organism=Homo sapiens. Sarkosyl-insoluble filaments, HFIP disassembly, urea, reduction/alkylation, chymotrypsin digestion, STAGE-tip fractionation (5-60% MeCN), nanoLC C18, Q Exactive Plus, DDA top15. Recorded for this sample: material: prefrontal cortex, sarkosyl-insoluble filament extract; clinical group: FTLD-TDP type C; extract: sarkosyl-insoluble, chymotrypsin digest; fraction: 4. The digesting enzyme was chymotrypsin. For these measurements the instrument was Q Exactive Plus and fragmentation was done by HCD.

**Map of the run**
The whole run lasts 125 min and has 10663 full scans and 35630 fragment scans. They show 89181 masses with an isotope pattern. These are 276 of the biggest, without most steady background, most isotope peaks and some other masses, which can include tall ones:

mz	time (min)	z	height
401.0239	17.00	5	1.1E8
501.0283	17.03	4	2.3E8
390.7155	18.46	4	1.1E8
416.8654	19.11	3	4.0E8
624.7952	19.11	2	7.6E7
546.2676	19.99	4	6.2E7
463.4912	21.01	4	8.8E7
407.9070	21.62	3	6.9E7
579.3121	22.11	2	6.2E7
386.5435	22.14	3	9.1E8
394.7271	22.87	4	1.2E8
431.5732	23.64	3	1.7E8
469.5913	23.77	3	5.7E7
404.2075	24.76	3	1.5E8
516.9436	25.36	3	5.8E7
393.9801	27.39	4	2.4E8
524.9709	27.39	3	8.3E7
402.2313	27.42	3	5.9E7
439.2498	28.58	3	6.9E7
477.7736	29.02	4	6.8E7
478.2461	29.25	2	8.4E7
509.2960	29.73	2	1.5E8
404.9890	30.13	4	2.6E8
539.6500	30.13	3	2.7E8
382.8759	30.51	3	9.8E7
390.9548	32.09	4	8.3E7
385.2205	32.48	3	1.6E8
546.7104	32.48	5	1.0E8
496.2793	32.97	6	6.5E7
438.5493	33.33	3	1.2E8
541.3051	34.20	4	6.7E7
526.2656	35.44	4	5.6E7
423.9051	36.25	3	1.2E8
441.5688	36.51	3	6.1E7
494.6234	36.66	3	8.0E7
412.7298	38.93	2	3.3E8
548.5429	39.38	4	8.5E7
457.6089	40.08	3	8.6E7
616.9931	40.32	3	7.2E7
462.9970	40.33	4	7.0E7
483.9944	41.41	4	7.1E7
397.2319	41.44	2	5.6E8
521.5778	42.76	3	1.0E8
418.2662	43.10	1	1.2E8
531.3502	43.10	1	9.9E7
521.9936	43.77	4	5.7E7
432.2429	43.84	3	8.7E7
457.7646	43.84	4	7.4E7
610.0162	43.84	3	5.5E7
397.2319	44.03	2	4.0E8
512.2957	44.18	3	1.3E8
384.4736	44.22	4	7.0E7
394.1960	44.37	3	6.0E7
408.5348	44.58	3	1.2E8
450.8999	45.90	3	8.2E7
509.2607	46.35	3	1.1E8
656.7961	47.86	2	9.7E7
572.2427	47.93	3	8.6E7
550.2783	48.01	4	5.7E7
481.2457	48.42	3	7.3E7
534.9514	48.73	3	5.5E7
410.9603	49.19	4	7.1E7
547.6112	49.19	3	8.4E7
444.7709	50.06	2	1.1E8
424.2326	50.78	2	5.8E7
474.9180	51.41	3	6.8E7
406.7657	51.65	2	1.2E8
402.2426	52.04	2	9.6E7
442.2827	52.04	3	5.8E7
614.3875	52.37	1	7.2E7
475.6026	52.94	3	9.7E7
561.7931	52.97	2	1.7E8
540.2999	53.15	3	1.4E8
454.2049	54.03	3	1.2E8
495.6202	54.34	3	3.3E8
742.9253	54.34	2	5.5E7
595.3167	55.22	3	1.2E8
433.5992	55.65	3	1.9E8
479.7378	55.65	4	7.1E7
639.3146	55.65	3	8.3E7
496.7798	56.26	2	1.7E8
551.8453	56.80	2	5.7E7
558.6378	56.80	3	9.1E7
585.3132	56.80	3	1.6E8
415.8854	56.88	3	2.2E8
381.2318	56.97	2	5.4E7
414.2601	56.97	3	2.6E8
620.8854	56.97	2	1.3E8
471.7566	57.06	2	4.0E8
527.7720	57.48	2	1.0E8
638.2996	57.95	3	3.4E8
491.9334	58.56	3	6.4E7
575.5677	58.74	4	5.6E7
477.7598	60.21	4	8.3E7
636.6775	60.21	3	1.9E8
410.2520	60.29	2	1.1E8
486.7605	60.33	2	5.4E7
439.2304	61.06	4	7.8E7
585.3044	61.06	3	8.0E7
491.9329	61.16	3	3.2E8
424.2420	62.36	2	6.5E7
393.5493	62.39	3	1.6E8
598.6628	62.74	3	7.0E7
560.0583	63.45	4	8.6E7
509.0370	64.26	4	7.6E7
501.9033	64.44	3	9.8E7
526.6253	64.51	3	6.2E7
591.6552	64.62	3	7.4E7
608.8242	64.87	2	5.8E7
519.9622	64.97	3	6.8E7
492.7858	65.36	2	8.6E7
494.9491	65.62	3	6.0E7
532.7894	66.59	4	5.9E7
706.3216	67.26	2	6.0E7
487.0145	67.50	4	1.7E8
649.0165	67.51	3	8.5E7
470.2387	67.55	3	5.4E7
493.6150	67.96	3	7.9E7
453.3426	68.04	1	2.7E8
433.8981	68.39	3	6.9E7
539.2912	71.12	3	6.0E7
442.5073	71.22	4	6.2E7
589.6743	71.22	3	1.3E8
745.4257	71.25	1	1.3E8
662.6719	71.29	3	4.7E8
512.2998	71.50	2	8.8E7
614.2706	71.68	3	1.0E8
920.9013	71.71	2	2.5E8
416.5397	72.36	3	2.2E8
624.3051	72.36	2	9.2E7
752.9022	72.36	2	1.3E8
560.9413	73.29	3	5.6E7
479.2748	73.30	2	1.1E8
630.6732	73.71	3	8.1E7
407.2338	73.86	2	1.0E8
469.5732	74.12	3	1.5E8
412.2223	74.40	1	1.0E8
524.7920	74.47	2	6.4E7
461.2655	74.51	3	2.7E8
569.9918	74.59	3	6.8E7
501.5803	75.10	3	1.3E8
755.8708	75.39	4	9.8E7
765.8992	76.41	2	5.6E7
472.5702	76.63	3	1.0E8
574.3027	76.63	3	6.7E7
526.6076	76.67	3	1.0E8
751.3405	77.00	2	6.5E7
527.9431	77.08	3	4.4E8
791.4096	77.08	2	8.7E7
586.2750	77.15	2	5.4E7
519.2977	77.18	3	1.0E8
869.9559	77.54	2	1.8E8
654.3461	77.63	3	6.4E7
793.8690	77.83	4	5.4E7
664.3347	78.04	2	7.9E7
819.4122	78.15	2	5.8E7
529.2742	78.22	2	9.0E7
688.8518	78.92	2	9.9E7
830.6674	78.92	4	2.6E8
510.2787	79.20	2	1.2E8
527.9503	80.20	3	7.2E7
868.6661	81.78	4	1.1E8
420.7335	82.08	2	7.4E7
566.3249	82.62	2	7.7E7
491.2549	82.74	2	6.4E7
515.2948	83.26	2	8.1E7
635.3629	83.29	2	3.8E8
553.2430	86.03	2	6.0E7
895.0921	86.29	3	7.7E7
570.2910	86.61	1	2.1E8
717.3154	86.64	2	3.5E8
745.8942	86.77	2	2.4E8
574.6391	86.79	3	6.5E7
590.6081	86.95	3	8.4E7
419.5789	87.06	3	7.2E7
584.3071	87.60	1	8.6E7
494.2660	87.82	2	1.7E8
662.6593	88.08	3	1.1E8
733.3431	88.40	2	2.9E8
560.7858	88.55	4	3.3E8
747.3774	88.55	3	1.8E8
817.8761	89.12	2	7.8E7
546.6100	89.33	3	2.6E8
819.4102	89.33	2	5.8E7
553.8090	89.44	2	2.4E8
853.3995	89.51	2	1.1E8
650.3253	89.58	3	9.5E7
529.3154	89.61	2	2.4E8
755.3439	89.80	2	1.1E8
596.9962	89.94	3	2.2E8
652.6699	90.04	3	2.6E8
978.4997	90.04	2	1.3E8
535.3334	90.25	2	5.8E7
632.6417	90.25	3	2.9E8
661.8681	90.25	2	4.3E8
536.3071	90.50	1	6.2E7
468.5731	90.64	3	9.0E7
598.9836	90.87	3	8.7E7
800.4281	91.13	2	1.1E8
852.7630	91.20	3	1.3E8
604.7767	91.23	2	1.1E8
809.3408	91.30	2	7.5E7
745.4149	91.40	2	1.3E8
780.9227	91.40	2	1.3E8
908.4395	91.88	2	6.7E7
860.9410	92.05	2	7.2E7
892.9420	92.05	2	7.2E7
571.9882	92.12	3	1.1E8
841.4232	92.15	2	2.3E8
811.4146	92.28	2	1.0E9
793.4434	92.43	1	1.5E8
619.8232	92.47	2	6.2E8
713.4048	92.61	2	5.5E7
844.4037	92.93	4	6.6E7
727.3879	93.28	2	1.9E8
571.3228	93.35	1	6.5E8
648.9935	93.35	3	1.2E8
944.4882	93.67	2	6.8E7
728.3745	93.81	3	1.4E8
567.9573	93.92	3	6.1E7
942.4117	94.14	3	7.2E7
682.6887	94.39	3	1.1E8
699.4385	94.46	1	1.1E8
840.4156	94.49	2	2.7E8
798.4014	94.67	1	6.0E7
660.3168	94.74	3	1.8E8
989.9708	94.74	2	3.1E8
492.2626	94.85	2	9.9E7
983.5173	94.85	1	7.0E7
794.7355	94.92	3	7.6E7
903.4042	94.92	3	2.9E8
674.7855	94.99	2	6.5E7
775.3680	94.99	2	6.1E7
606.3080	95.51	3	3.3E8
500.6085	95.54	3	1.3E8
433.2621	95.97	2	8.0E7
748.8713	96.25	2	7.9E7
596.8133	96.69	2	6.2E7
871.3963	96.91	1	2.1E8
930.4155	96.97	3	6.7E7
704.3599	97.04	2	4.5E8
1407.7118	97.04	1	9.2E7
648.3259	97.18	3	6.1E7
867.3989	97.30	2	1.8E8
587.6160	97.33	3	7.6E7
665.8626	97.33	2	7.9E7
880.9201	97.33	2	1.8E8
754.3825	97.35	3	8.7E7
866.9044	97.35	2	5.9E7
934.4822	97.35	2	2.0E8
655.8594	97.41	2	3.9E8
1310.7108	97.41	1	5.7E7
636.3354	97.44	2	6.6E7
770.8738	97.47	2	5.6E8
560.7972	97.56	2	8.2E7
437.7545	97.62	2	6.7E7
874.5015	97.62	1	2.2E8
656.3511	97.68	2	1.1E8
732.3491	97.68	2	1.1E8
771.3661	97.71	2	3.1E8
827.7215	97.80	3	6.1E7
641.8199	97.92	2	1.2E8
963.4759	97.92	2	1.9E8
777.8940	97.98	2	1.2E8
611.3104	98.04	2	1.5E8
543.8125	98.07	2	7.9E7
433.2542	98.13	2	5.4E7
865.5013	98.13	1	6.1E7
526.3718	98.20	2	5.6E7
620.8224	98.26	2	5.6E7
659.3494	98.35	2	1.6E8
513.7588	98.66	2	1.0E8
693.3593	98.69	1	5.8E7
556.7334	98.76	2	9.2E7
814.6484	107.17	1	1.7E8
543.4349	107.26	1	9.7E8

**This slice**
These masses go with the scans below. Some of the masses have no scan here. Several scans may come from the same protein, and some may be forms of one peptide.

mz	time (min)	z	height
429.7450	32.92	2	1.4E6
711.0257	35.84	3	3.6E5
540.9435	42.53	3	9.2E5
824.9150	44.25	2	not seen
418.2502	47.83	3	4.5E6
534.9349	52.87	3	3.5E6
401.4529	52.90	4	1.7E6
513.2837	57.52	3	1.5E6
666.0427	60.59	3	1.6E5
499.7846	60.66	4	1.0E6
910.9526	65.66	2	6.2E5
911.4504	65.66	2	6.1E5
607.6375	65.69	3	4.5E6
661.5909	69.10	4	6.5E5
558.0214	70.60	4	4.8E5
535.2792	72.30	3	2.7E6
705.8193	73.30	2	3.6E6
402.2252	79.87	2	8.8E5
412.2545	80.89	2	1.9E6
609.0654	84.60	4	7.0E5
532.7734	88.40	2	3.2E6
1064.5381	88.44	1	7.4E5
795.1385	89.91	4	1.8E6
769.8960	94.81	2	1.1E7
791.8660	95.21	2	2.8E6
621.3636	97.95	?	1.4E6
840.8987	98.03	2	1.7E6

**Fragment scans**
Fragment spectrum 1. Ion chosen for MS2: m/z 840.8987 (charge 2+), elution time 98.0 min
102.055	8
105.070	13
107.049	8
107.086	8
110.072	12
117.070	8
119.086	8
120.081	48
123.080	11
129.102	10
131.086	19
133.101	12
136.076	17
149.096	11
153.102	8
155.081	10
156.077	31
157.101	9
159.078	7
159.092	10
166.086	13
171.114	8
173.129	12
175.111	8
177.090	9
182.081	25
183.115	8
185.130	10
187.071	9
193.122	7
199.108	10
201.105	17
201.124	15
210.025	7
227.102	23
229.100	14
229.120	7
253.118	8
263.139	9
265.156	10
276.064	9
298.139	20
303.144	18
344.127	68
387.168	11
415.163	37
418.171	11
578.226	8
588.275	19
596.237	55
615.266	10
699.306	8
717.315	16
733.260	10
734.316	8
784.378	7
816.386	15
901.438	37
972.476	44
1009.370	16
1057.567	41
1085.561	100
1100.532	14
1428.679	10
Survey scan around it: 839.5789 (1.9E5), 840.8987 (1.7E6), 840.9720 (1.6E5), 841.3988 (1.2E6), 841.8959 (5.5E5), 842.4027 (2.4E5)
Call: (pyro)-QYRELLDALPMDAY
Confidence: 90%
Close rivals: n/a
From: Ganglioside-induced differentiation-associated protein 1-like 1 (GDAP1L1, Q96MZ0)
What each peak is: 102.055 (imm(E)), 136.076 (imm(Y)), 182.081 (y1), 253.118 (y2), 344.127 (int. PMD), 415.163 (int. PMDA), 578.226 (y5-18), 596.237 (y5), 901.438 (b7), 972.476 (b8), 1057.567 (a9), 1085.561 (b9), 1428.679 (b12)

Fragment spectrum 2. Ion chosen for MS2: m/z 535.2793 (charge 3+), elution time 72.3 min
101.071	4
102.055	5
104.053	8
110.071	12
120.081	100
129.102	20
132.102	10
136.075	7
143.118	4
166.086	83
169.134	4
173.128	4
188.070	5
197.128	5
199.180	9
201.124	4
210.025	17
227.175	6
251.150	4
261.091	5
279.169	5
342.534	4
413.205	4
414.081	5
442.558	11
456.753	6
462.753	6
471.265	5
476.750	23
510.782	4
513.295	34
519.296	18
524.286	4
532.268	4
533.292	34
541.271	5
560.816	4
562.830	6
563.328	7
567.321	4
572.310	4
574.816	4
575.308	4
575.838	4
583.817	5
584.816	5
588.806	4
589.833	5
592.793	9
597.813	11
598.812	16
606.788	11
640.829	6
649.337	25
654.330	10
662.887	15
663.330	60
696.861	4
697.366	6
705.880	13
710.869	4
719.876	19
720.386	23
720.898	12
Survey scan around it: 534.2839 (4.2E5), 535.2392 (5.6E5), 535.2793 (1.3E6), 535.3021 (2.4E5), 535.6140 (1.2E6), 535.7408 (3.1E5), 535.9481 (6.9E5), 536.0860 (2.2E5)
Call: TRNVTKDHIMEIF
Confidence: 99%
Close rivals: n/a
From: RNA-binding protein with serine-rich domain 1 (RNPS1, Q15287)
What each peak is: 102.055 (imm(E)), 104.053 (imm(M)), 110.071 (imm(H)), 120.081 (imm(F)), 166.086 (y1), 173.128 (int. VT-28), 201.124 (int. VT), 251.150 (int. HI), 261.091 (int. ME), 279.169 (y2), 471.265 (b4), 476.750 (b8^2), 524.286 (b9-18^2), 533.292 (b9^2), 572.310 (b5), 598.812 (b10^2), 654.330 (b11-18^2), 663.330 (b11^2), 710.869 (b12-18^2), 719.876 (b12^2)

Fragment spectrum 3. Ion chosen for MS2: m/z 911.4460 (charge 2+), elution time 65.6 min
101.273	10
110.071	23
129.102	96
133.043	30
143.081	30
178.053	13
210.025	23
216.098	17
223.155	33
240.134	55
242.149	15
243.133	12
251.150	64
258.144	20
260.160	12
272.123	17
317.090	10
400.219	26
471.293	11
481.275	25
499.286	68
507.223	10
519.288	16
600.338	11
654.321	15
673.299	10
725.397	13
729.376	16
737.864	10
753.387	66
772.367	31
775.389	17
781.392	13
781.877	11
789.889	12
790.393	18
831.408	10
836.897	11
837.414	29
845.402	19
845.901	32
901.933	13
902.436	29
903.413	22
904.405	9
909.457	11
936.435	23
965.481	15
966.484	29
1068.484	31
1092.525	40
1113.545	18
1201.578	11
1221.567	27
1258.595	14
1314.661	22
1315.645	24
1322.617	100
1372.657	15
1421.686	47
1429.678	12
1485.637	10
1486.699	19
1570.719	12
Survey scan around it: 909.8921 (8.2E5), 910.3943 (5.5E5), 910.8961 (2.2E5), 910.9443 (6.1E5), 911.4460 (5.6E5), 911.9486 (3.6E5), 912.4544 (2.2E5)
Call: AAEKVTEGVRC(cam)IC(cam)SQL with an M+1 precursor
Confidence: 90%
Close rivals: n/a
From: Secernin-1 (SCRN1, Q12765)
What each peak is: 133.043 (imm(C(cam))), 143.081 (b2), 216.098 (int. SQ), 240.134 (int. EK-18), 242.149 (y2-18), 243.133 (y2-17), 258.144 (int. EK), 260.160 (y2), 272.123 (b3), 400.219 (b4), 471.293 (a5), 481.275 (b5-18), 499.286 (b5), 507.223 (y4), 600.338 (b6), 729.376 (b7), 737.864 (b13^2), 772.367 (b14-18^2), 775.389 (y13^2), 831.408 (y14-17^2), 836.897 (b15-17^2), 845.402 (b15^2), 845.901 (b15^2+i), 902.436 (precursor-17^2), 936.435 (y7), 1092.525 (y9), 1221.567 (y10), 1322.617 (y11), 1421.686 (y12)

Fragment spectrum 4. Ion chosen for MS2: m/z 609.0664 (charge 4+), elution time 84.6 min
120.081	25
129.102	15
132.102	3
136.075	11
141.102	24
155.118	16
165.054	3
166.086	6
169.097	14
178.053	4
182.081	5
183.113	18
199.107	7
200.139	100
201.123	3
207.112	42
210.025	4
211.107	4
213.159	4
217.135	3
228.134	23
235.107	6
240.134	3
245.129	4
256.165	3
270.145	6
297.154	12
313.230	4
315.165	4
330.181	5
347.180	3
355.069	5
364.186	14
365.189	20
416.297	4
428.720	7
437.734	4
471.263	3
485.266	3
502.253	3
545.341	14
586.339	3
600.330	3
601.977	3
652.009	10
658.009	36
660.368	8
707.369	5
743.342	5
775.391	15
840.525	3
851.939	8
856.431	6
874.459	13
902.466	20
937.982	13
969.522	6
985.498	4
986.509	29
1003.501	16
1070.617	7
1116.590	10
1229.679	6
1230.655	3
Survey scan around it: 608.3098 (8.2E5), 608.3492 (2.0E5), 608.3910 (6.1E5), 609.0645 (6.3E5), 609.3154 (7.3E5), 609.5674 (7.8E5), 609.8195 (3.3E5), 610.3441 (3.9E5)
Call: NISFPATGC(cam)QKLIEVDDERKL
Confidence: 99%
Close rivals: n/a
From: Small ribosomal subunit protein eS6 (RPS6, P62753)
What each peak is: 120.081 (imm(F)), 132.102 (y1), 141.102 (int. PA-28), 169.097 (int. PA), 183.113 (int. IS-18), 200.139 (a2), 201.123 (int. IS), 207.112 (int. SF-28), 211.107 (b2-17), 217.135 (int. FP-28), 228.134 (b2), 235.107 (int. SF), 245.129 (int. FP), 270.145 (int. PAT), 297.154 (b3-18), 315.165 (b3), 416.297 (y3), 437.734 (y7^2), 502.253 (y8^2), 545.341 (y4), 601.977 (y15^3), 658.009 (y17^3), 660.368 (y5), 707.369 (b13-17^2), 775.391 (y6), 851.939 (y14^2), 874.459 (y7), 902.466 (y15^2), 937.982 (y16^2), 985.498 (y8-18), 986.509 (y17^2), 1003.501 (y8), 1116.590 (y9), 1229.679 (y10)

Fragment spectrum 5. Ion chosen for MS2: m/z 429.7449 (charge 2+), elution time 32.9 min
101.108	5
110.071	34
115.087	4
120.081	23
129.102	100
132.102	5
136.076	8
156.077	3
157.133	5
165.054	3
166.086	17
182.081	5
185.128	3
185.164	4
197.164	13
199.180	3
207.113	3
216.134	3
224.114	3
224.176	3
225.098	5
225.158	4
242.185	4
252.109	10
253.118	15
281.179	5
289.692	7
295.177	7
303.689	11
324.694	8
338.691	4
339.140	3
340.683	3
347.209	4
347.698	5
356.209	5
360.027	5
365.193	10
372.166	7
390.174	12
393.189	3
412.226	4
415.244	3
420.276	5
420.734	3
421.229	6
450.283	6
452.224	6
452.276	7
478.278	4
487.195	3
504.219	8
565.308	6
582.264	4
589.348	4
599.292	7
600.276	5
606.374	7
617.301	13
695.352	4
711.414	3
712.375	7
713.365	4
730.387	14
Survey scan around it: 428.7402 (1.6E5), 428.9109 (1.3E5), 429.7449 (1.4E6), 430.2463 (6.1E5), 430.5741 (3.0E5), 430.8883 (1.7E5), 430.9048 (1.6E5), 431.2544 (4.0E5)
Call: KLINHSF
Confidence: 99%
Close rivals: n/a
From: Cytochrome b (MT-CYB, P00156)
What each peak is: 101.108 (a1), 110.071 (imm(H)), 120.081 (imm(F)), 166.086 (y1), 224.114 (int. NH-28), 224.176 (b2-18), 225.098 (int. HS), 225.158 (b2-17), 242.185 (b2), 252.109 (int. NH), 253.118 (y2), 295.177 (b5-17^2), 303.689 (b5^2), 338.691 (b6-17^2), 339.140 (int. NHS), 347.209 (b6^2), 365.193 (int. INH), 372.166 (y3-18), 390.174 (y3), 420.734 (precursor-18^2), 421.229 (precursor-17^2), 452.224 (int. INHS), 478.278 (int. LINH), 487.195 (y4-17), 504.219 (y4), 589.348 (b5-17), 599.292 (y5-18), 600.276 (y5-17), 606.374 (b5), 617.301 (y5), 712.375 (y6-18), 713.365 (y6-17), 730.387 (y6)

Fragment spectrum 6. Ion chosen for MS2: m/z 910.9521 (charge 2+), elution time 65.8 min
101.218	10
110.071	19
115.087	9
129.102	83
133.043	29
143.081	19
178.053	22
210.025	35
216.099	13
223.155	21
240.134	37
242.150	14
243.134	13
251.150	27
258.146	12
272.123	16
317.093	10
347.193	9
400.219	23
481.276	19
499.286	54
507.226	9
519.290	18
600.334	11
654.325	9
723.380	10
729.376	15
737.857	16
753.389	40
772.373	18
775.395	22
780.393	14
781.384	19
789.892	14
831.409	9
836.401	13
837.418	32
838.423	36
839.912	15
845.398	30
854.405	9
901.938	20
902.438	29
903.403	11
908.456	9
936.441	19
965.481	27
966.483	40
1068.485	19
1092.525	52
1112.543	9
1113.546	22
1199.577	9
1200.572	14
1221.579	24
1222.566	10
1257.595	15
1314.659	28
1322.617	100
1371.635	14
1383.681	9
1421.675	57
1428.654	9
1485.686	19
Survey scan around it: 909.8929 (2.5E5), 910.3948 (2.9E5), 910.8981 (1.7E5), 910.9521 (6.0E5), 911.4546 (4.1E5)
Call: AAEKVTEGVRC(cam)IC(cam)SQL
Confidence: 99%
Close rivals: n/a
From: Secernin-1 (SCRN1, Q12765)
What each peak is: 115.087 (a2), 133.043 (imm(C(cam))), 143.081 (b2), 216.099 (int. SQ), 240.134 (int. EK-18), 242.150 (y2-18), 243.134 (y2-17), 258.146 (int. EK), 272.123 (b3), 347.193 (y3), 400.219 (b4), 481.276 (b5-18), 499.286 (b5), 507.226 (y4), 600.334 (b6), 729.376 (b7), 737.857 (b13^2), 772.373 (b14-18^2), 775.395 (y13^2), 781.384 (b14^2), 831.409 (y14-17^2), 836.401 (b15-18^2), 839.912 (y14^2), 845.398 (b15^2), 901.938 (precursor-18^2), 902.438 (precursor-17^2), 936.441 (y7), 1092.525 (y9), 1221.579 (y10), 1314.659 (b12), 1322.617 (y11), 1421.675 (y12)

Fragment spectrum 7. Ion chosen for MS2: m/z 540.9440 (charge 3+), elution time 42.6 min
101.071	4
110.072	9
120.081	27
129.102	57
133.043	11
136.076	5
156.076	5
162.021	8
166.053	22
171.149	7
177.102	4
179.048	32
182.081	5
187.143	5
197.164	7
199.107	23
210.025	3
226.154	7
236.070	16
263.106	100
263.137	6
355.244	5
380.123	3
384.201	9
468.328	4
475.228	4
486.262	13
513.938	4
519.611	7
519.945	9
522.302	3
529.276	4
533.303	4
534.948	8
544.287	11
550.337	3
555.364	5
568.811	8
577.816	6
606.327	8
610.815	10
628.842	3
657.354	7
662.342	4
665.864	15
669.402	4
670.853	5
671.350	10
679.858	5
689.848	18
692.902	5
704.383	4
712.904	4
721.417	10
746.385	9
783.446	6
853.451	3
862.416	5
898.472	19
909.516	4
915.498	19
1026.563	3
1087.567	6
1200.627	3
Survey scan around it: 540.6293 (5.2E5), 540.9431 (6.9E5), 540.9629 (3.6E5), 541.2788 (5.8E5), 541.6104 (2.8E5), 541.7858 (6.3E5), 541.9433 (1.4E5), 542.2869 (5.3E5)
Call: VVRISGGNDKQGFPM(ox)
Confidence: 99%
Close rivals: n/a
From: Small ribosomal subunit protein eS6 (RPS6, P62753)
What each peak is: 101.071 (imm(Q)), 120.081 (imm(F)), 166.053 (y1), 171.149 (a2), 199.107 (y2-64), 226.154 (b4-17^2), 263.106 (y2), 355.244 (b3), 468.328 (b4), 519.611 (precursor-64^3), 519.945 (precursor-64^3+i), 555.364 (b5), 568.811 (b11-18^2), 577.816 (b11^2), 606.327 (b12^2), 669.402 (b7), 670.853 (b13-18^2), 671.350 (b13-17^2), 679.858 (b13^2), 783.446 (b8), 898.472 (b9), 1026.563 (b10)

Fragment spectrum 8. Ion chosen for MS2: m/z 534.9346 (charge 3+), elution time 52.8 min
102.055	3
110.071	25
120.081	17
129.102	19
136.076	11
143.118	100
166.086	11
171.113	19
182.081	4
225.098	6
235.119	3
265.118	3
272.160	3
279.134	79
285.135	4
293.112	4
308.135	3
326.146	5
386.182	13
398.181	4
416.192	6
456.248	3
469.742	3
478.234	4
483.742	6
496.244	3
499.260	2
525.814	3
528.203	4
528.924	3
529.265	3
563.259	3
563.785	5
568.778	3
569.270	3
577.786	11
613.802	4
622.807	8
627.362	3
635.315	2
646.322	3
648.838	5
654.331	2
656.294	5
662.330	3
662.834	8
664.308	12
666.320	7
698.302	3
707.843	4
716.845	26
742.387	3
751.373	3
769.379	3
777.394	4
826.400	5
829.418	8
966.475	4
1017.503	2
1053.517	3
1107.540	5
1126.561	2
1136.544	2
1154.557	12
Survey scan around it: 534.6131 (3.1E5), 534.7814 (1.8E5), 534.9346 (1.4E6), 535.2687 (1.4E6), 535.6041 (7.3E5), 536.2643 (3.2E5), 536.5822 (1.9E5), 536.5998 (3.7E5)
Call: GITSHSDKITFHPY
Confidence: 99%
Close rivals: n/a
From: Cytochrome b (MT-CYB, P00156)
What each peak is: 110.071 (imm(H)), 120.081 (imm(F)), 136.076 (imm(Y)), 143.118 (a2), 171.113 (b2), 182.081 (y1), 225.098 (int. SH), 235.119 (int. HP), 272.160 (b3), 279.134 (y2), 285.135 (int. FH), 308.135 (int. TSH-18), 326.146 (int. TSH), 386.182 (int. TFH), 398.181 (y3-18), 416.192 (y3), 478.234 (y12^3), 563.259 (y4), 613.802 (y10-18^2), 622.807 (y10^2), 662.834 (b12^2), 664.308 (y5), 666.320 (y11^2), 698.302 (b7), 707.843 (y12-18^2), 716.845 (y12^2), 777.394 (y6), 826.400 (b8), 1107.540 (y9)

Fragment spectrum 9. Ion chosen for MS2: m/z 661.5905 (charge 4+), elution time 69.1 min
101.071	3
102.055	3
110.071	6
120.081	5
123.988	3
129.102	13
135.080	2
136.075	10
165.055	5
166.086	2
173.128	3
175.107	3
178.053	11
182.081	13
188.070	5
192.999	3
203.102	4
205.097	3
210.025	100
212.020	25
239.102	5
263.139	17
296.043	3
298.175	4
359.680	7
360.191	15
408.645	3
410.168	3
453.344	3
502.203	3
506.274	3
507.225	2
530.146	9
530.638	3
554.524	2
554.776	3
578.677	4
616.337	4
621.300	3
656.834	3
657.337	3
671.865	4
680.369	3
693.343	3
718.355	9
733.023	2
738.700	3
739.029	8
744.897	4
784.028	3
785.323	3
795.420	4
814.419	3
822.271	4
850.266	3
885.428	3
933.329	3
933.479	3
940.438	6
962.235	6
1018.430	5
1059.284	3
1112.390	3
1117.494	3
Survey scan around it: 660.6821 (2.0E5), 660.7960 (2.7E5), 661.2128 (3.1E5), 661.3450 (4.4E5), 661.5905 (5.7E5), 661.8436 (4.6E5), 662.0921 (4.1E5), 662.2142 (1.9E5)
Call: TTILHSDGDLTEQGKISKPDMSRL with an M+1 precursor
Confidence: 90%
Close rivals: n/a
From: Sister chromatid cohesion protein PDS5 homolog B (PDS5B, Q9NTI5)
What each peak is: 101.071 (imm(Q)), 102.055 (imm(E)), 110.071 (imm(H)), 175.107 (a2), 203.102 (b2), 298.175 (b3-18), 359.680 (y6^2), 506.274 (y4), 616.337 (y11^2), 621.300 (y5), 656.834 (precursor-18^4), 671.865 (y12-17^2), 680.369 (y12^2), 718.355 (y6), 738.700 (y20^3), 739.029 (y20^3+i), 744.897 (y13^2), 795.420 (y14^2), 933.479 (y8), 940.438 (b9)

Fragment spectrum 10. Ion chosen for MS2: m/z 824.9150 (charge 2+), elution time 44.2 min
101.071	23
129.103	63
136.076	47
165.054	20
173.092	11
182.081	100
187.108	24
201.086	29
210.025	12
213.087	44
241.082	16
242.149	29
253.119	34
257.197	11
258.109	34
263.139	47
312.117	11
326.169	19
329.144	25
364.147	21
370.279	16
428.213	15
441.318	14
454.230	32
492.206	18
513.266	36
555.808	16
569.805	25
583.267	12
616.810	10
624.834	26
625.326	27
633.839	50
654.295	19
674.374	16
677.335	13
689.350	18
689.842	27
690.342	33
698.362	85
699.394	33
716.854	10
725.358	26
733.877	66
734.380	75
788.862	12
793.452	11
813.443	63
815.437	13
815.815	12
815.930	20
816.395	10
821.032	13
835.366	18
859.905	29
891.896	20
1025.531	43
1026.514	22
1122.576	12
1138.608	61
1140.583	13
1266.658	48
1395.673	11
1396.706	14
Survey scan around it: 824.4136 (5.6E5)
Call: no confident match

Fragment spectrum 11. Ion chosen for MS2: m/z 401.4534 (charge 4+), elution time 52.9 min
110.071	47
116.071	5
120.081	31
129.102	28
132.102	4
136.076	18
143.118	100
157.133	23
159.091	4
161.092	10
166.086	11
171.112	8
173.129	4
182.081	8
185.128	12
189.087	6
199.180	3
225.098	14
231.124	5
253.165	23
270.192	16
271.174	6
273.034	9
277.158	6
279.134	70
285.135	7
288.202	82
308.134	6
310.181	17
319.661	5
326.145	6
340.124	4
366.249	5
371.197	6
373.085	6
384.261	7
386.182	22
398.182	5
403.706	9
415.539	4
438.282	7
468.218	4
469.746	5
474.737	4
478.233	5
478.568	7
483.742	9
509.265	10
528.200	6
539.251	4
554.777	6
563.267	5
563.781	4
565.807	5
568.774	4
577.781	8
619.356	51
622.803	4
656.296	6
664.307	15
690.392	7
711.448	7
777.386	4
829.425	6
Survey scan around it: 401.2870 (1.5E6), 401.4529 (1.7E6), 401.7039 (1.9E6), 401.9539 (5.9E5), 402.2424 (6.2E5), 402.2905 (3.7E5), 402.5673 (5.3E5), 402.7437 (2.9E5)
The same neutral mass as scan 8, in a different charge state and at about the same time. The peaks in common include that scan's b2, y1, y2, y5, y6, y10^2 and y12^3.
Call: GITSHSDKITFHPY
Confidence: 99%
Close rivals: n/a
From: Cytochrome b (MT-CYB, P00156)
What each peak is: 110.071 (imm(H)), 120.081 (imm(F)), 136.076 (imm(Y)), 143.118 (a2), 171.112 (b2), 182.081 (y1), 279.134 (y2), 308.134 (int. TSH-18), 326.145 (int. TSH), 340.124 (int. HSD), 386.182 (int. TFH), 398.182 (y3-18), 415.539 (y10^3), 468.218 (int. HSDK), 478.233 (y12^3), 478.568 (y12^3+i), 622.803 (y10^2), 664.307 (y5), 777.386 (y6)

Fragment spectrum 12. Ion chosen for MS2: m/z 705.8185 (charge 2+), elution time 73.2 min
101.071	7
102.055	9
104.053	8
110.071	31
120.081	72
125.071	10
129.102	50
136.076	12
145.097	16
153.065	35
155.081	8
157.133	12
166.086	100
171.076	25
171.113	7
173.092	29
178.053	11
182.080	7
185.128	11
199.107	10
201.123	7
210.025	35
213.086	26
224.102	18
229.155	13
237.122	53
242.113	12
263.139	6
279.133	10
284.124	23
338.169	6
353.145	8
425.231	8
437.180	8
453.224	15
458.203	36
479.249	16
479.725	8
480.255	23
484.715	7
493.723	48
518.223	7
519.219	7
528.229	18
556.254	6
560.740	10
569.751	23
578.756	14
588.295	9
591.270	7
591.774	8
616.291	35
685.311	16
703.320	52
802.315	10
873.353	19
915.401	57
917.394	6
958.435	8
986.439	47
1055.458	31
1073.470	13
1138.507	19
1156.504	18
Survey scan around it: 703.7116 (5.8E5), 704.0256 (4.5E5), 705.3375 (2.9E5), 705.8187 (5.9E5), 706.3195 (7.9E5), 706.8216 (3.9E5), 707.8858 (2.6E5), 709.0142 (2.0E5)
Call: LAMHYSPDASTAF
Confidence: 99%
Close rivals: n/a
From: Cytochrome b (MT-CYB, P00156)
What each peak is: 104.053 (imm(M)), 110.071 (imm(H)), 120.081 (imm(F)), 136.076 (imm(Y)), 145.097 (int. TA-28), 155.081 (int. TA-18), 157.133 (a2), 166.086 (y1), 173.092 (int. TA), 185.128 (b2), 213.086 (int. PD), 237.122 (y2), 284.124 (int. PDA), 338.169 (y3), 425.231 (a4), 453.224 (b4), 458.203 (b8^2), 484.715 (b9-18^2), 493.723 (b9^2), 528.229 (b10-18^2), 578.756 (b11-18^2), 588.295 (a5), 616.291 (b5), 685.311 (b6-18), 703.320 (b6), 915.401 (b8), 958.435 (a9), 986.439 (b9), 1055.458 (b10-18), 1073.470 (b10), 1156.504 (b11-18)

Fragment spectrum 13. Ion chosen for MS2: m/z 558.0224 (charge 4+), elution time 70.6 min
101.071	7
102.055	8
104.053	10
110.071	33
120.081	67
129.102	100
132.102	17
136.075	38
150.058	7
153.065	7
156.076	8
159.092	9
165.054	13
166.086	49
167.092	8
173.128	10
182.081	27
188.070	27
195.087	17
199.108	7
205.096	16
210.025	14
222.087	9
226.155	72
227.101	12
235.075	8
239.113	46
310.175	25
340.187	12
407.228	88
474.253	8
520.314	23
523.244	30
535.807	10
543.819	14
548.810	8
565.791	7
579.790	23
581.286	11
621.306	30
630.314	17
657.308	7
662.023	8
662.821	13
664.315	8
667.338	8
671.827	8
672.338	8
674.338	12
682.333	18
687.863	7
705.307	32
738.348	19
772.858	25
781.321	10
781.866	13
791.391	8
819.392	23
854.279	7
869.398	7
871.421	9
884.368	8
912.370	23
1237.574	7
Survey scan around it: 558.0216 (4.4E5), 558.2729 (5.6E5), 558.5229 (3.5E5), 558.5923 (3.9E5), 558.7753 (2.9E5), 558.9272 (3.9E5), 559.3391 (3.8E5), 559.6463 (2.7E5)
Call: THGC(cam)ILHPELTTDSM(ox)IPKY
Confidence: 99%
Close rivals: n/a
From: Ganglioside-induced differentiation-associated protein 1-like 1 (GDAP1L1, Q96MZ0)
What each peak is: 102.055 (imm(E)), 104.053 (imm(M)), 110.071 (imm(H)), 136.075 (imm(Y)), 167.092 (int. HG-28), 182.081 (y1), 195.087 (int. HG), 199.108 (int. PE-28), 226.155 (int. PK), 227.101 (int. PE), 235.075 (int. SM(ox)), 239.113 (b2), 310.175 (y2), 340.187 (int. PEL), 407.228 (y3), 520.314 (y4), 523.244 (b9^2), 579.790 (b10^2), 621.306 (b11-18^2), 630.314 (b11^2), 657.308 (y11^2), 664.315 (y17^3), 667.338 (y5), 671.827 (b12-18^2), 682.333 (b6), 738.348 (b13^2), 772.858 (b14-18^2), 781.866 (b14^2), 791.391 (a7), 819.392 (b7), 869.398 (y7)

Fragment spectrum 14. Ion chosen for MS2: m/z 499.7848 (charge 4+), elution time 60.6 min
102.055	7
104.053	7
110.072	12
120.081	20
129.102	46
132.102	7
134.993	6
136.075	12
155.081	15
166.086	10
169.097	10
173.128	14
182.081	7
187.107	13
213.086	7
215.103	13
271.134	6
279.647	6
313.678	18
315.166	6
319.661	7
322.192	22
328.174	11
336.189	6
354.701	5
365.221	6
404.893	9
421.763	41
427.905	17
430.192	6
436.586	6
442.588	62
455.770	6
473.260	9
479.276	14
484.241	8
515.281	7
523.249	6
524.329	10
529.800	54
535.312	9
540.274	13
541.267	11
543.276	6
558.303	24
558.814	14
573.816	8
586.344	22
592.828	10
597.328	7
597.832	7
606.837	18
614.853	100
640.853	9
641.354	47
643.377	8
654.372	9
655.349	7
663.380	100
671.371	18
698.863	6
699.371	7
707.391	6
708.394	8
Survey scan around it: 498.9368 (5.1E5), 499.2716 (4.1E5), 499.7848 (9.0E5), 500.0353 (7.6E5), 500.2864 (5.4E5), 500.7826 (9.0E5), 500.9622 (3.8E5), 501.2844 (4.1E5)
Call: KGEKDIPGLTDTTVPRRL
Confidence: 99%
Close rivals: n/a
From: Small ribosomal subunit protein eS6 (RPS6, P62753)
What each peak is: 102.055 (imm(E)), 132.102 (y1), 155.081 (int. PG), 169.097 (b2-17), 271.134 (b5-17^2), 279.647 (b5^2), 315.166 (b3), 336.189 (b6^2), 421.763 (y7^2), 430.192 (int. GEKD), 442.588 (y12^3), 479.276 (y8^2), 484.241 (int. PGLTD), 524.329 (y4-17), 529.800 (y9^2), 540.274 (b5-18), 586.344 (y10^2), 614.853 (y11^2), 643.377 (a6), 654.372 (y12-18^2), 663.380 (y12^2), 671.371 (b6)

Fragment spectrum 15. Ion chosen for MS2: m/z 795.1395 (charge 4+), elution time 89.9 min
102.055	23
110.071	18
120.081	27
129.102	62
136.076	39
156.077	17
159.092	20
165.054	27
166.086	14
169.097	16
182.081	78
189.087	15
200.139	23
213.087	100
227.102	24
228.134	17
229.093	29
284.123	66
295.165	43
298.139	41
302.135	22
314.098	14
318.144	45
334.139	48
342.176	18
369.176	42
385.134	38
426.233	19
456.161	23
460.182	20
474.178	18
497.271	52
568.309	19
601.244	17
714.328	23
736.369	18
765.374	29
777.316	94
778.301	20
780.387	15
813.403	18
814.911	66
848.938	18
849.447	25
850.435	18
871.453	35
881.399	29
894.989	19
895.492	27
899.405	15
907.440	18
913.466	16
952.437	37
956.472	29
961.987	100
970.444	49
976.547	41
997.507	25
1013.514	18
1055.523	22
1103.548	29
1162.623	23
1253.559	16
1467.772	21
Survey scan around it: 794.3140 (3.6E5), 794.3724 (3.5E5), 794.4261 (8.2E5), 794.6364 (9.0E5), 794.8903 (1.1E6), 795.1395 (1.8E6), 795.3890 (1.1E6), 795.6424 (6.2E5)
Call: ESDAAKPAEAPDAPEAASPAHWPRESLVLY with an M+2 precursor
Confidence: 90%
Close rivals: n/a
From: Ganglioside-induced differentiation-associated protein 1-like 1 (GDAP1L1, Q96MZ0)
What each peak is: 102.055 (a1), 110.071 (imm(H)), 136.076 (imm(Y)), 159.092 (imm(W)), 182.081 (y1), 189.087 (a2), 284.123 (int. APD), 295.165 (y2), 298.139 (int. PAE), 314.098 (b3-18), 369.176 (int. PAEA), 385.134 (b4-18), 426.233 (int. KPAE), 474.178 (b5), 848.938 (y15^2), 849.447 (y15^2+i), 881.399 (b9-18), 899.405 (b9), 913.466 (y16^2), 952.437 (b10-18), 961.987 (y17^2), 970.444 (b10), 976.547 (y8), 997.507 (y18^2), 1103.548 (y20^2), 1162.623 (y9), 1253.559 (b13), 1467.772 (y12)

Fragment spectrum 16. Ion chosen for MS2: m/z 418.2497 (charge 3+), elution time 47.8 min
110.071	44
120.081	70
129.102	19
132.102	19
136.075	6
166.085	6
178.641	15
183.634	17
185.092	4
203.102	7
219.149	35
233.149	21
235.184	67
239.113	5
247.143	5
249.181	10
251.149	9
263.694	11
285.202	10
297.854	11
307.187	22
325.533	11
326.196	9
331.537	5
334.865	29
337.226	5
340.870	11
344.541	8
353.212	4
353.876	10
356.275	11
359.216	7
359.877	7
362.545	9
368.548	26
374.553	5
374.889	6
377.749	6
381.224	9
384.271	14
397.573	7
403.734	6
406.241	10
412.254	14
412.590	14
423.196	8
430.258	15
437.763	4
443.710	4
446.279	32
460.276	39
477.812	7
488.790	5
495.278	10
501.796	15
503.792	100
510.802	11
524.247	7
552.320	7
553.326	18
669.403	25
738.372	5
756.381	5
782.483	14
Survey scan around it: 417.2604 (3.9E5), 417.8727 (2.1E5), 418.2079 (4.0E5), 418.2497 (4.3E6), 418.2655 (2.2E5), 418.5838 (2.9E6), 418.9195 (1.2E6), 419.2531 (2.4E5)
Call: RKVLGDIHTTL
Confidence: 99%
Close rivals: n/a
From: Ganglioside-induced differentiation-associated protein 1-like 1 (GDAP1L1, Q96MZ0)
What each peak is: 110.071 (imm(H)), 132.102 (y1), 183.634 (b3-18^2), 233.149 (y2), 249.181 (b4^2), 285.202 (b2), 326.196 (b6-18^2), 356.275 (a3), 384.271 (b3), 423.196 (int. GDIH), 460.276 (b8^2), 501.796 (b9-18^2), 510.802 (b9^2), 552.320 (b10-18^2), 669.403 (b6), 738.372 (y7-18), 756.381 (y7), 782.483 (b7)

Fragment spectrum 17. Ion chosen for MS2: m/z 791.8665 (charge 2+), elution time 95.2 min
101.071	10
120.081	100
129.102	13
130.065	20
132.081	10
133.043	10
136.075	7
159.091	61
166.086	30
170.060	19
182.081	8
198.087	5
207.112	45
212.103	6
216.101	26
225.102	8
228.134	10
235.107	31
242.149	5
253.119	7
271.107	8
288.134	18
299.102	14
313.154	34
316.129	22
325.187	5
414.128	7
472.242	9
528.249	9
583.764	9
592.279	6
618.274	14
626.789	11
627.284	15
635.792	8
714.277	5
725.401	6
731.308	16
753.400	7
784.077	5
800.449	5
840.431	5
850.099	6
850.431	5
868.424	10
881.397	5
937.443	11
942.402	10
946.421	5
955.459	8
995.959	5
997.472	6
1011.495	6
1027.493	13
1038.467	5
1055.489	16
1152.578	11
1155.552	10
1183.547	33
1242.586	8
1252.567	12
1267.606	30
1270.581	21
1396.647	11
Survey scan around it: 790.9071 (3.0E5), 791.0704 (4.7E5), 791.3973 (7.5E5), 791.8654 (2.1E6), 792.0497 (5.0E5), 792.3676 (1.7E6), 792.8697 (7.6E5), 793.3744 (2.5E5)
Call: WEDGSRPNLQSFF
Confidence: 99%
Close rivals: n/a
From: Ganglioside-induced differentiation-associated protein 1-like 1 (GDAP1L1, Q96MZ0)
What each peak is: 101.071 (imm(Q)), 120.081 (imm(F)), 159.091 (imm(W)), 166.086 (y1), 207.112 (int. SF-28), 212.103 (int. PN), 228.134 (int. NL), 235.107 (int. SF), 242.149 (int. LQ), 288.134 (a2), 313.154 (y2), 316.129 (b2), 325.187 (int. PNL), 528.249 (y4), 583.764 (b10-17^2), 592.279 (b10^2), 626.789 (b11-18^2), 627.284 (b11-17^2), 635.792 (b11^2), 714.277 (b6-17), 731.308 (b6), 942.402 (b8), 1027.493 (a9), 1038.467 (b9-17), 1055.489 (b9), 1152.578 (y10), 1155.552 (a10), 1183.547 (b10), 1242.586 (a11), 1252.567 (b11-18), 1267.606 (y11), 1270.581 (b11), 1396.647 (y12)

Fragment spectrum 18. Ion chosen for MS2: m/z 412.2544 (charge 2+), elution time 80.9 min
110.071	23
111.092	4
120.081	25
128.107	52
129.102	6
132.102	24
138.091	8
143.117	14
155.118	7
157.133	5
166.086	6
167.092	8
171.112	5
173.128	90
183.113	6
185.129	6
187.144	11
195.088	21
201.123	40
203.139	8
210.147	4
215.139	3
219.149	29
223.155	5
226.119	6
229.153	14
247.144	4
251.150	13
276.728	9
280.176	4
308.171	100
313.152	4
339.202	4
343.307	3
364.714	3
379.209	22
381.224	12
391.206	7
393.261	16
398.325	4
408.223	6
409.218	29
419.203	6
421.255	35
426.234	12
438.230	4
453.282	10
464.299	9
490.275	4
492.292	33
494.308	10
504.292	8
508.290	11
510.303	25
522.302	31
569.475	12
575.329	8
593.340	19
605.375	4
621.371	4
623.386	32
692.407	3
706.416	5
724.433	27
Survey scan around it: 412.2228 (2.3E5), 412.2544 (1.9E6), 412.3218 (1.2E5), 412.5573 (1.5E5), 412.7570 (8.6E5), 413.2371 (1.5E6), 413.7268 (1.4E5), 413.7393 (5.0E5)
Call: VTIGHIAL
Confidence: 99%
Close rivals: n/a
From: Sister chromatid cohesion protein PDS5 homolog B (PDS5B, Q9NTI5)
What each peak is: 110.071 (imm(H)), 132.102 (y1), 173.128 (a2), 183.113 (b2-18), 185.129 (y2-18), 201.123 (b2), 203.139 (y2), 308.171 (int. IGH), 379.209 (int. GHIA), 409.218 (int. TIGH), 421.255 (int. IGHI), 453.282 (y4), 490.275 (b5-18), 508.290 (b5), 510.303 (y5), 621.371 (b6), 623.386 (y6), 692.407 (b7), 724.433 (y7)

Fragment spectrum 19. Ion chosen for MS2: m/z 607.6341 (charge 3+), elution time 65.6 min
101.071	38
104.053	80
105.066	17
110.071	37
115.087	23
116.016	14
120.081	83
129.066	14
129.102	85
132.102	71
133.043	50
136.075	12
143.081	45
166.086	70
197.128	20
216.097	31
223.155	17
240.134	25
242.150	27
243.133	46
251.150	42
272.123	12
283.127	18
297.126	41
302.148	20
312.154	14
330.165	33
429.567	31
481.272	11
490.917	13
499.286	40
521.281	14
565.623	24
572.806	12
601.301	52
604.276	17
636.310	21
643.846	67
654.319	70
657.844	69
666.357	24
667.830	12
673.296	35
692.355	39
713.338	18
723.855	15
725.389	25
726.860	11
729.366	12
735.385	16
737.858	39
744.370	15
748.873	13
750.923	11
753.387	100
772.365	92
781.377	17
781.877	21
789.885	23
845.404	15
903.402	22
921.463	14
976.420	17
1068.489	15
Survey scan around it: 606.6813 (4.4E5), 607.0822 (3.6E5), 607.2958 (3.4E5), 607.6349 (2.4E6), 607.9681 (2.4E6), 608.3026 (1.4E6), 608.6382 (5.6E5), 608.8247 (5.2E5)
The same neutral mass as scan 6, at another charge and at about the same time. Shared peaks include scan 6's b2, b3, b5, b13^2, b14^2 and b15^2.
Call: AAEKVTEGVRC(cam)IC(cam)SQL
Confidence: 90%
Close rivals: n/a
From: Secernin-1 (SCRN1, Q12765)
What each peak is: 101.071 (imm(Q)), 115.087 (a2), 132.102 (y1), 133.043 (imm(C(cam))), 143.081 (b2), 242.150 (y2-18), 243.133 (y2-17), 272.123 (b3), 330.165 (y3-17), 481.272 (b5-18), 499.286 (b5), 521.281 (b10^2), 601.301 (b11^2), 657.844 (b12^2), 737.858 (b13^2), 772.365 (b14-18^2), 781.377 (b14^2), 781.877 (b14^2+i), 845.404 (b15^2)

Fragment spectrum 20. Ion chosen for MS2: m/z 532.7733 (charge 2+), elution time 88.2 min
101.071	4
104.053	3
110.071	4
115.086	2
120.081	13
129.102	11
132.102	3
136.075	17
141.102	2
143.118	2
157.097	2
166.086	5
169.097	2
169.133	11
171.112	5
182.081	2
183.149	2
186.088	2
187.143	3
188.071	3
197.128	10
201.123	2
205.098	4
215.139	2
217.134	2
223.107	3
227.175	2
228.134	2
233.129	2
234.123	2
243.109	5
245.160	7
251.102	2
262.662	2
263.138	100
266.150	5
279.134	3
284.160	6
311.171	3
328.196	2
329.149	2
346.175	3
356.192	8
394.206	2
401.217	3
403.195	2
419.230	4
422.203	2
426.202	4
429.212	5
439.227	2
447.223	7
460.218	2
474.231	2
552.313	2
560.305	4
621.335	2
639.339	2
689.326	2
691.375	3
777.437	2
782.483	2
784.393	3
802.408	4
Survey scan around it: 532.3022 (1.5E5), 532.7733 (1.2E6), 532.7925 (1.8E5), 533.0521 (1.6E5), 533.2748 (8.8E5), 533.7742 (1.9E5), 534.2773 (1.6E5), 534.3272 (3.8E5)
Call: IGGQPVSYPF
Confidence: 99%
Close rivals: n/a
From: Cytochrome b (MT-CYB, P00156)
What each peak is: 101.071 (imm(Q)), 120.081 (imm(F)), 136.075 (imm(Y)), 143.118 (a2), 166.086 (y1), 169.133 (int. PV-28), 171.112 (b2), 186.088 (int. GQ), 197.128 (int. PV), 223.107 (int. SY-28), 228.134 (b3), 243.109 (int. GGQ), 251.102 (int. SY), 263.138 (y2), 266.150 (int. PVS-18), 284.160 (int. PVS), 328.196 (a4), 356.192 (b4), 426.202 (y3), 447.223 (int. PVSY), 552.313 (b6), 621.335 (b7-18), 639.339 (b7), 784.393 (b8-18), 802.408 (b8)

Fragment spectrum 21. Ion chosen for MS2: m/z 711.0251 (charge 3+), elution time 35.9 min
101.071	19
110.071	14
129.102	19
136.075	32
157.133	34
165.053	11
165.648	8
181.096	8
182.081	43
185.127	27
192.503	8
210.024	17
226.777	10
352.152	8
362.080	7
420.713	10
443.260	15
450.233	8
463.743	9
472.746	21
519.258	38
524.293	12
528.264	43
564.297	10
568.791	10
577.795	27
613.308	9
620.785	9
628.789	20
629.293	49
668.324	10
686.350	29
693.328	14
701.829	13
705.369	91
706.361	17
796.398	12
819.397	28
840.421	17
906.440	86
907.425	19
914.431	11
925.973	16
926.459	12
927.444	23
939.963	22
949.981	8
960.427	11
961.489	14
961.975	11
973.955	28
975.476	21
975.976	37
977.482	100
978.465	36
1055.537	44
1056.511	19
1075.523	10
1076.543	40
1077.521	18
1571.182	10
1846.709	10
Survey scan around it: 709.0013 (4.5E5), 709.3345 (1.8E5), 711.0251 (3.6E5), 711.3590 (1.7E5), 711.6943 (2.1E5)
Call: ALGSRNSPGSQVASNPRQAAY
Confidence: 99%
Close rivals: n/a
From: 5'-3' exoribonuclease 2 (XRN2, Q9H0D6)
What each peak is: 101.071 (imm(Q)), 136.075 (imm(Y)), 157.133 (a2), 182.081 (y1), 185.127 (b2), 420.713 (b9^2), 519.258 (b11-18^2), 524.293 (int. PRQAA), 528.264 (b11^2), 568.791 (b12-18^2), 577.795 (b12^2), 613.308 (b13^2), 686.350 (b7), 705.369 (y6), 819.397 (y7), 840.421 (b9), 906.440 (y8), 927.444 (b10), 939.963 (b19^2), 973.955 (y19^2), 975.476 (b20^2), 975.976 (b20^2+i), 977.482 (y9), 1055.537 (b11), 1076.543 (y10)

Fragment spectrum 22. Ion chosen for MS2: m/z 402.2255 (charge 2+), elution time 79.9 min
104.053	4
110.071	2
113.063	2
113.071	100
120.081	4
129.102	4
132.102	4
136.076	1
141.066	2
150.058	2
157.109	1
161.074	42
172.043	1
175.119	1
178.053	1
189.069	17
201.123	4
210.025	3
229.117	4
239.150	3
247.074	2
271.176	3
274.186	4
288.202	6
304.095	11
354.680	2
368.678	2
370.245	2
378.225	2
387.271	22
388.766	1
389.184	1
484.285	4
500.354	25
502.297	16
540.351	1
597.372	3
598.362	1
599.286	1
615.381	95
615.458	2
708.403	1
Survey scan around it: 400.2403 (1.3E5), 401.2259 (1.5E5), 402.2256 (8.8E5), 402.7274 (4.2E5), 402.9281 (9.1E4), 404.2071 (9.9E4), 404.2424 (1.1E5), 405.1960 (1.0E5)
Call: GMDLVRL
Confidence: 99%
Close rivals: n/a
From: Secernin-1 (SCRN1, Q12765) (or a close relative)
What each peak is: 104.053 (imm(M)), 132.102 (y1), 161.074 (a2), 189.069 (b2), 201.123 (int. DL-28), 229.117 (int. DL), 247.074 (int. MD), 271.176 (y2-17), 288.202 (y2), 304.095 (b3), 370.245 (y3-17), 387.271 (y3), 484.285 (int. DLVR), 500.354 (y4), 597.372 (y5-18), 615.381 (y5)

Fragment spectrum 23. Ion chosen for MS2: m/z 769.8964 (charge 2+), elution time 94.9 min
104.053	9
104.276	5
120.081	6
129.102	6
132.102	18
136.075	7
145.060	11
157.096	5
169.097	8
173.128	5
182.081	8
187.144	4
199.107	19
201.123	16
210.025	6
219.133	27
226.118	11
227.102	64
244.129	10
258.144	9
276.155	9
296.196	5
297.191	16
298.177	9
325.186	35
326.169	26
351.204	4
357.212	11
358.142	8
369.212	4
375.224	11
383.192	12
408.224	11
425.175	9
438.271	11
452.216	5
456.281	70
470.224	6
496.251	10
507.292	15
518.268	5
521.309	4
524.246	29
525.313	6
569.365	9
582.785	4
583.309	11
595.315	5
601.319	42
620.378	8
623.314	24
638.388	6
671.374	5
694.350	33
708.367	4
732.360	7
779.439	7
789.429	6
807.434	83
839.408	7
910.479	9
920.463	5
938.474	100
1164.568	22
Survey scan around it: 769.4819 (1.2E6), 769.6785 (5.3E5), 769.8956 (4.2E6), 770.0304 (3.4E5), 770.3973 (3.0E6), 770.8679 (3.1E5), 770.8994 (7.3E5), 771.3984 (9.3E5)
Call: TGEHVVALMPEVGSL
Confidence: 99%
Close rivals: n/a
From: Ganglioside-induced differentiation-associated protein 1-like 1 (GDAP1L1, Q96MZ0)
What each peak is: 104.053 (imm(M)), 129.102 (int. VG-28), 132.102 (y1), 145.060 (int. GS), 157.096 (int. VG), 199.107 (int. PE-28), 201.123 (y2-18), 219.133 (y2), 226.118 (int. VGS-18), 227.102 (int. PE), 244.129 (int. VGS), 258.144 (y3-18), 276.155 (y3), 326.169 (int. PEV), 357.212 (y4-18), 358.142 (int. MPE), 375.224 (y4), 383.192 (int. PEVG), 425.175 (b4), 470.224 (int. PEVGS), 496.251 (a5), 518.268 (b10^2), 524.246 (b5), 582.785 (b11^2), 583.309 (y6-18), 595.315 (a6), 601.319 (y6), 623.314 (b6), 694.350 (b7), 732.360 (y7), 779.439 (a8), 789.429 (b8-18), 807.434 (b8), 910.479 (a9), 920.463 (b9-18), 938.474 (b9), 1164.568 (b11)

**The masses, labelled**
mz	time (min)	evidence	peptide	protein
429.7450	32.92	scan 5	KLINHSF	MT-CYB
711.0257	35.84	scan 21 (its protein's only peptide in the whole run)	ALGSRNSPGSQVASNPRQAAY	XRN2 (rests on one peptide)
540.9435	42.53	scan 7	VVRISGGNDKQGFPM(ox)	RPS6
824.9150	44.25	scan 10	unknown	-
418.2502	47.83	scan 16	RKVLGDIHTTL	GDAP1L1
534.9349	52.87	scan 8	GITSHSDKITFHPY	MT-CYB
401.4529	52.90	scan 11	GITSHSDKITFHPY	MT-CYB
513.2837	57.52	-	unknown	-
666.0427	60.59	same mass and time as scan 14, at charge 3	KGEKDIPGLTDTTVPRRL	RPS6
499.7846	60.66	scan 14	KGEKDIPGLTDTTVPRRL	RPS6
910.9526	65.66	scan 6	AAEKVTEGVRC(cam)IC(cam)SQL	SCRN1
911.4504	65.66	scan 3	AAEKVTEGVRC(cam)IC(cam)SQL with an M+1 precursor	SCRN1
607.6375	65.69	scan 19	AAEKVTEGVRC(cam)IC(cam)SQL	SCRN1
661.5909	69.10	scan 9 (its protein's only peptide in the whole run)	TTILHSDGDLTEQGKISKPDMSRL with an M+1 precursor	PDS5B (rests on one peptide)
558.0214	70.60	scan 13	THGC(cam)ILHPELTTDSM(ox)IPKY	GDAP1L1
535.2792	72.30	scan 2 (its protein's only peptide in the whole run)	TRNVTKDHIMEIF	RNPS1 (rests on one peptide)
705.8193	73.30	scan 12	LAMHYSPDASTAF	MT-CYB
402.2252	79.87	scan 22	GMDLVRL	SCRN1 (or a close relative)
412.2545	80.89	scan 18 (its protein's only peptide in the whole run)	VTIGHIAL	PDS5B (rests on one peptide)
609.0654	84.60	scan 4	NISFPATGC(cam)QKLIEVDDERKL	RPS6
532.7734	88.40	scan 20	IGGQPVSYPF	MT-CYB
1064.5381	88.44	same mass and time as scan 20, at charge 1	IGGQPVSYPF	MT-CYB
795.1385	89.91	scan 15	ESDAAKPAEAPDAPEAASPAHWPRESLVLY with an M+2 precursor	GDAP1L1
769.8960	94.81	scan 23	TGEHVVALMPEVGSL	GDAP1L1
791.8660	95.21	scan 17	WEDGSRPNLQSFF	GDAP1L1
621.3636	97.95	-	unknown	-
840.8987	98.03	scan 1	(pyro)-QYRELLDALPMDAY	GDAP1L1

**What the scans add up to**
- Scans 1, 13, 15, 16, 17 and 23: 6 peptides of Ganglioside-induced differentiation-associated protein 1-like 1 (GDAP1L1, Q96MZ0). These scans cover residues 21-50, 123-137, 144-176, 290-302 and 312-322 of its 367 residues.
- Scans 3, 6, 19 and 22: 2 peptides of Secernin-1 (SCRN1, Q12765). These scans cover residues 109-115 and 176-191 of its 414 residues. 1 of the peptides could also come from a close relative.
- Scans 4, 7 and 14: 3 peptides of Small ribosomal subunit protein eS6 (RPS6, P62753). These scans cover residues 4-24, 49-63 and 116-133 of its 249 residues.
- Scans 5, 8, 11, 12 and 20: 4 peptides of Cytochrome b (MT-CYB, P00156). These scans cover residues 12-18, 51-63, 210-223 and 338-347 of its 380 residues.
- Scans 9 and 18: 2 peptides of Sister chromatid cohesion protein PDS5 homolog B (PDS5B, Q9NTI5). These scans cover residues 768-775 and 855-878 of its 1447 residues.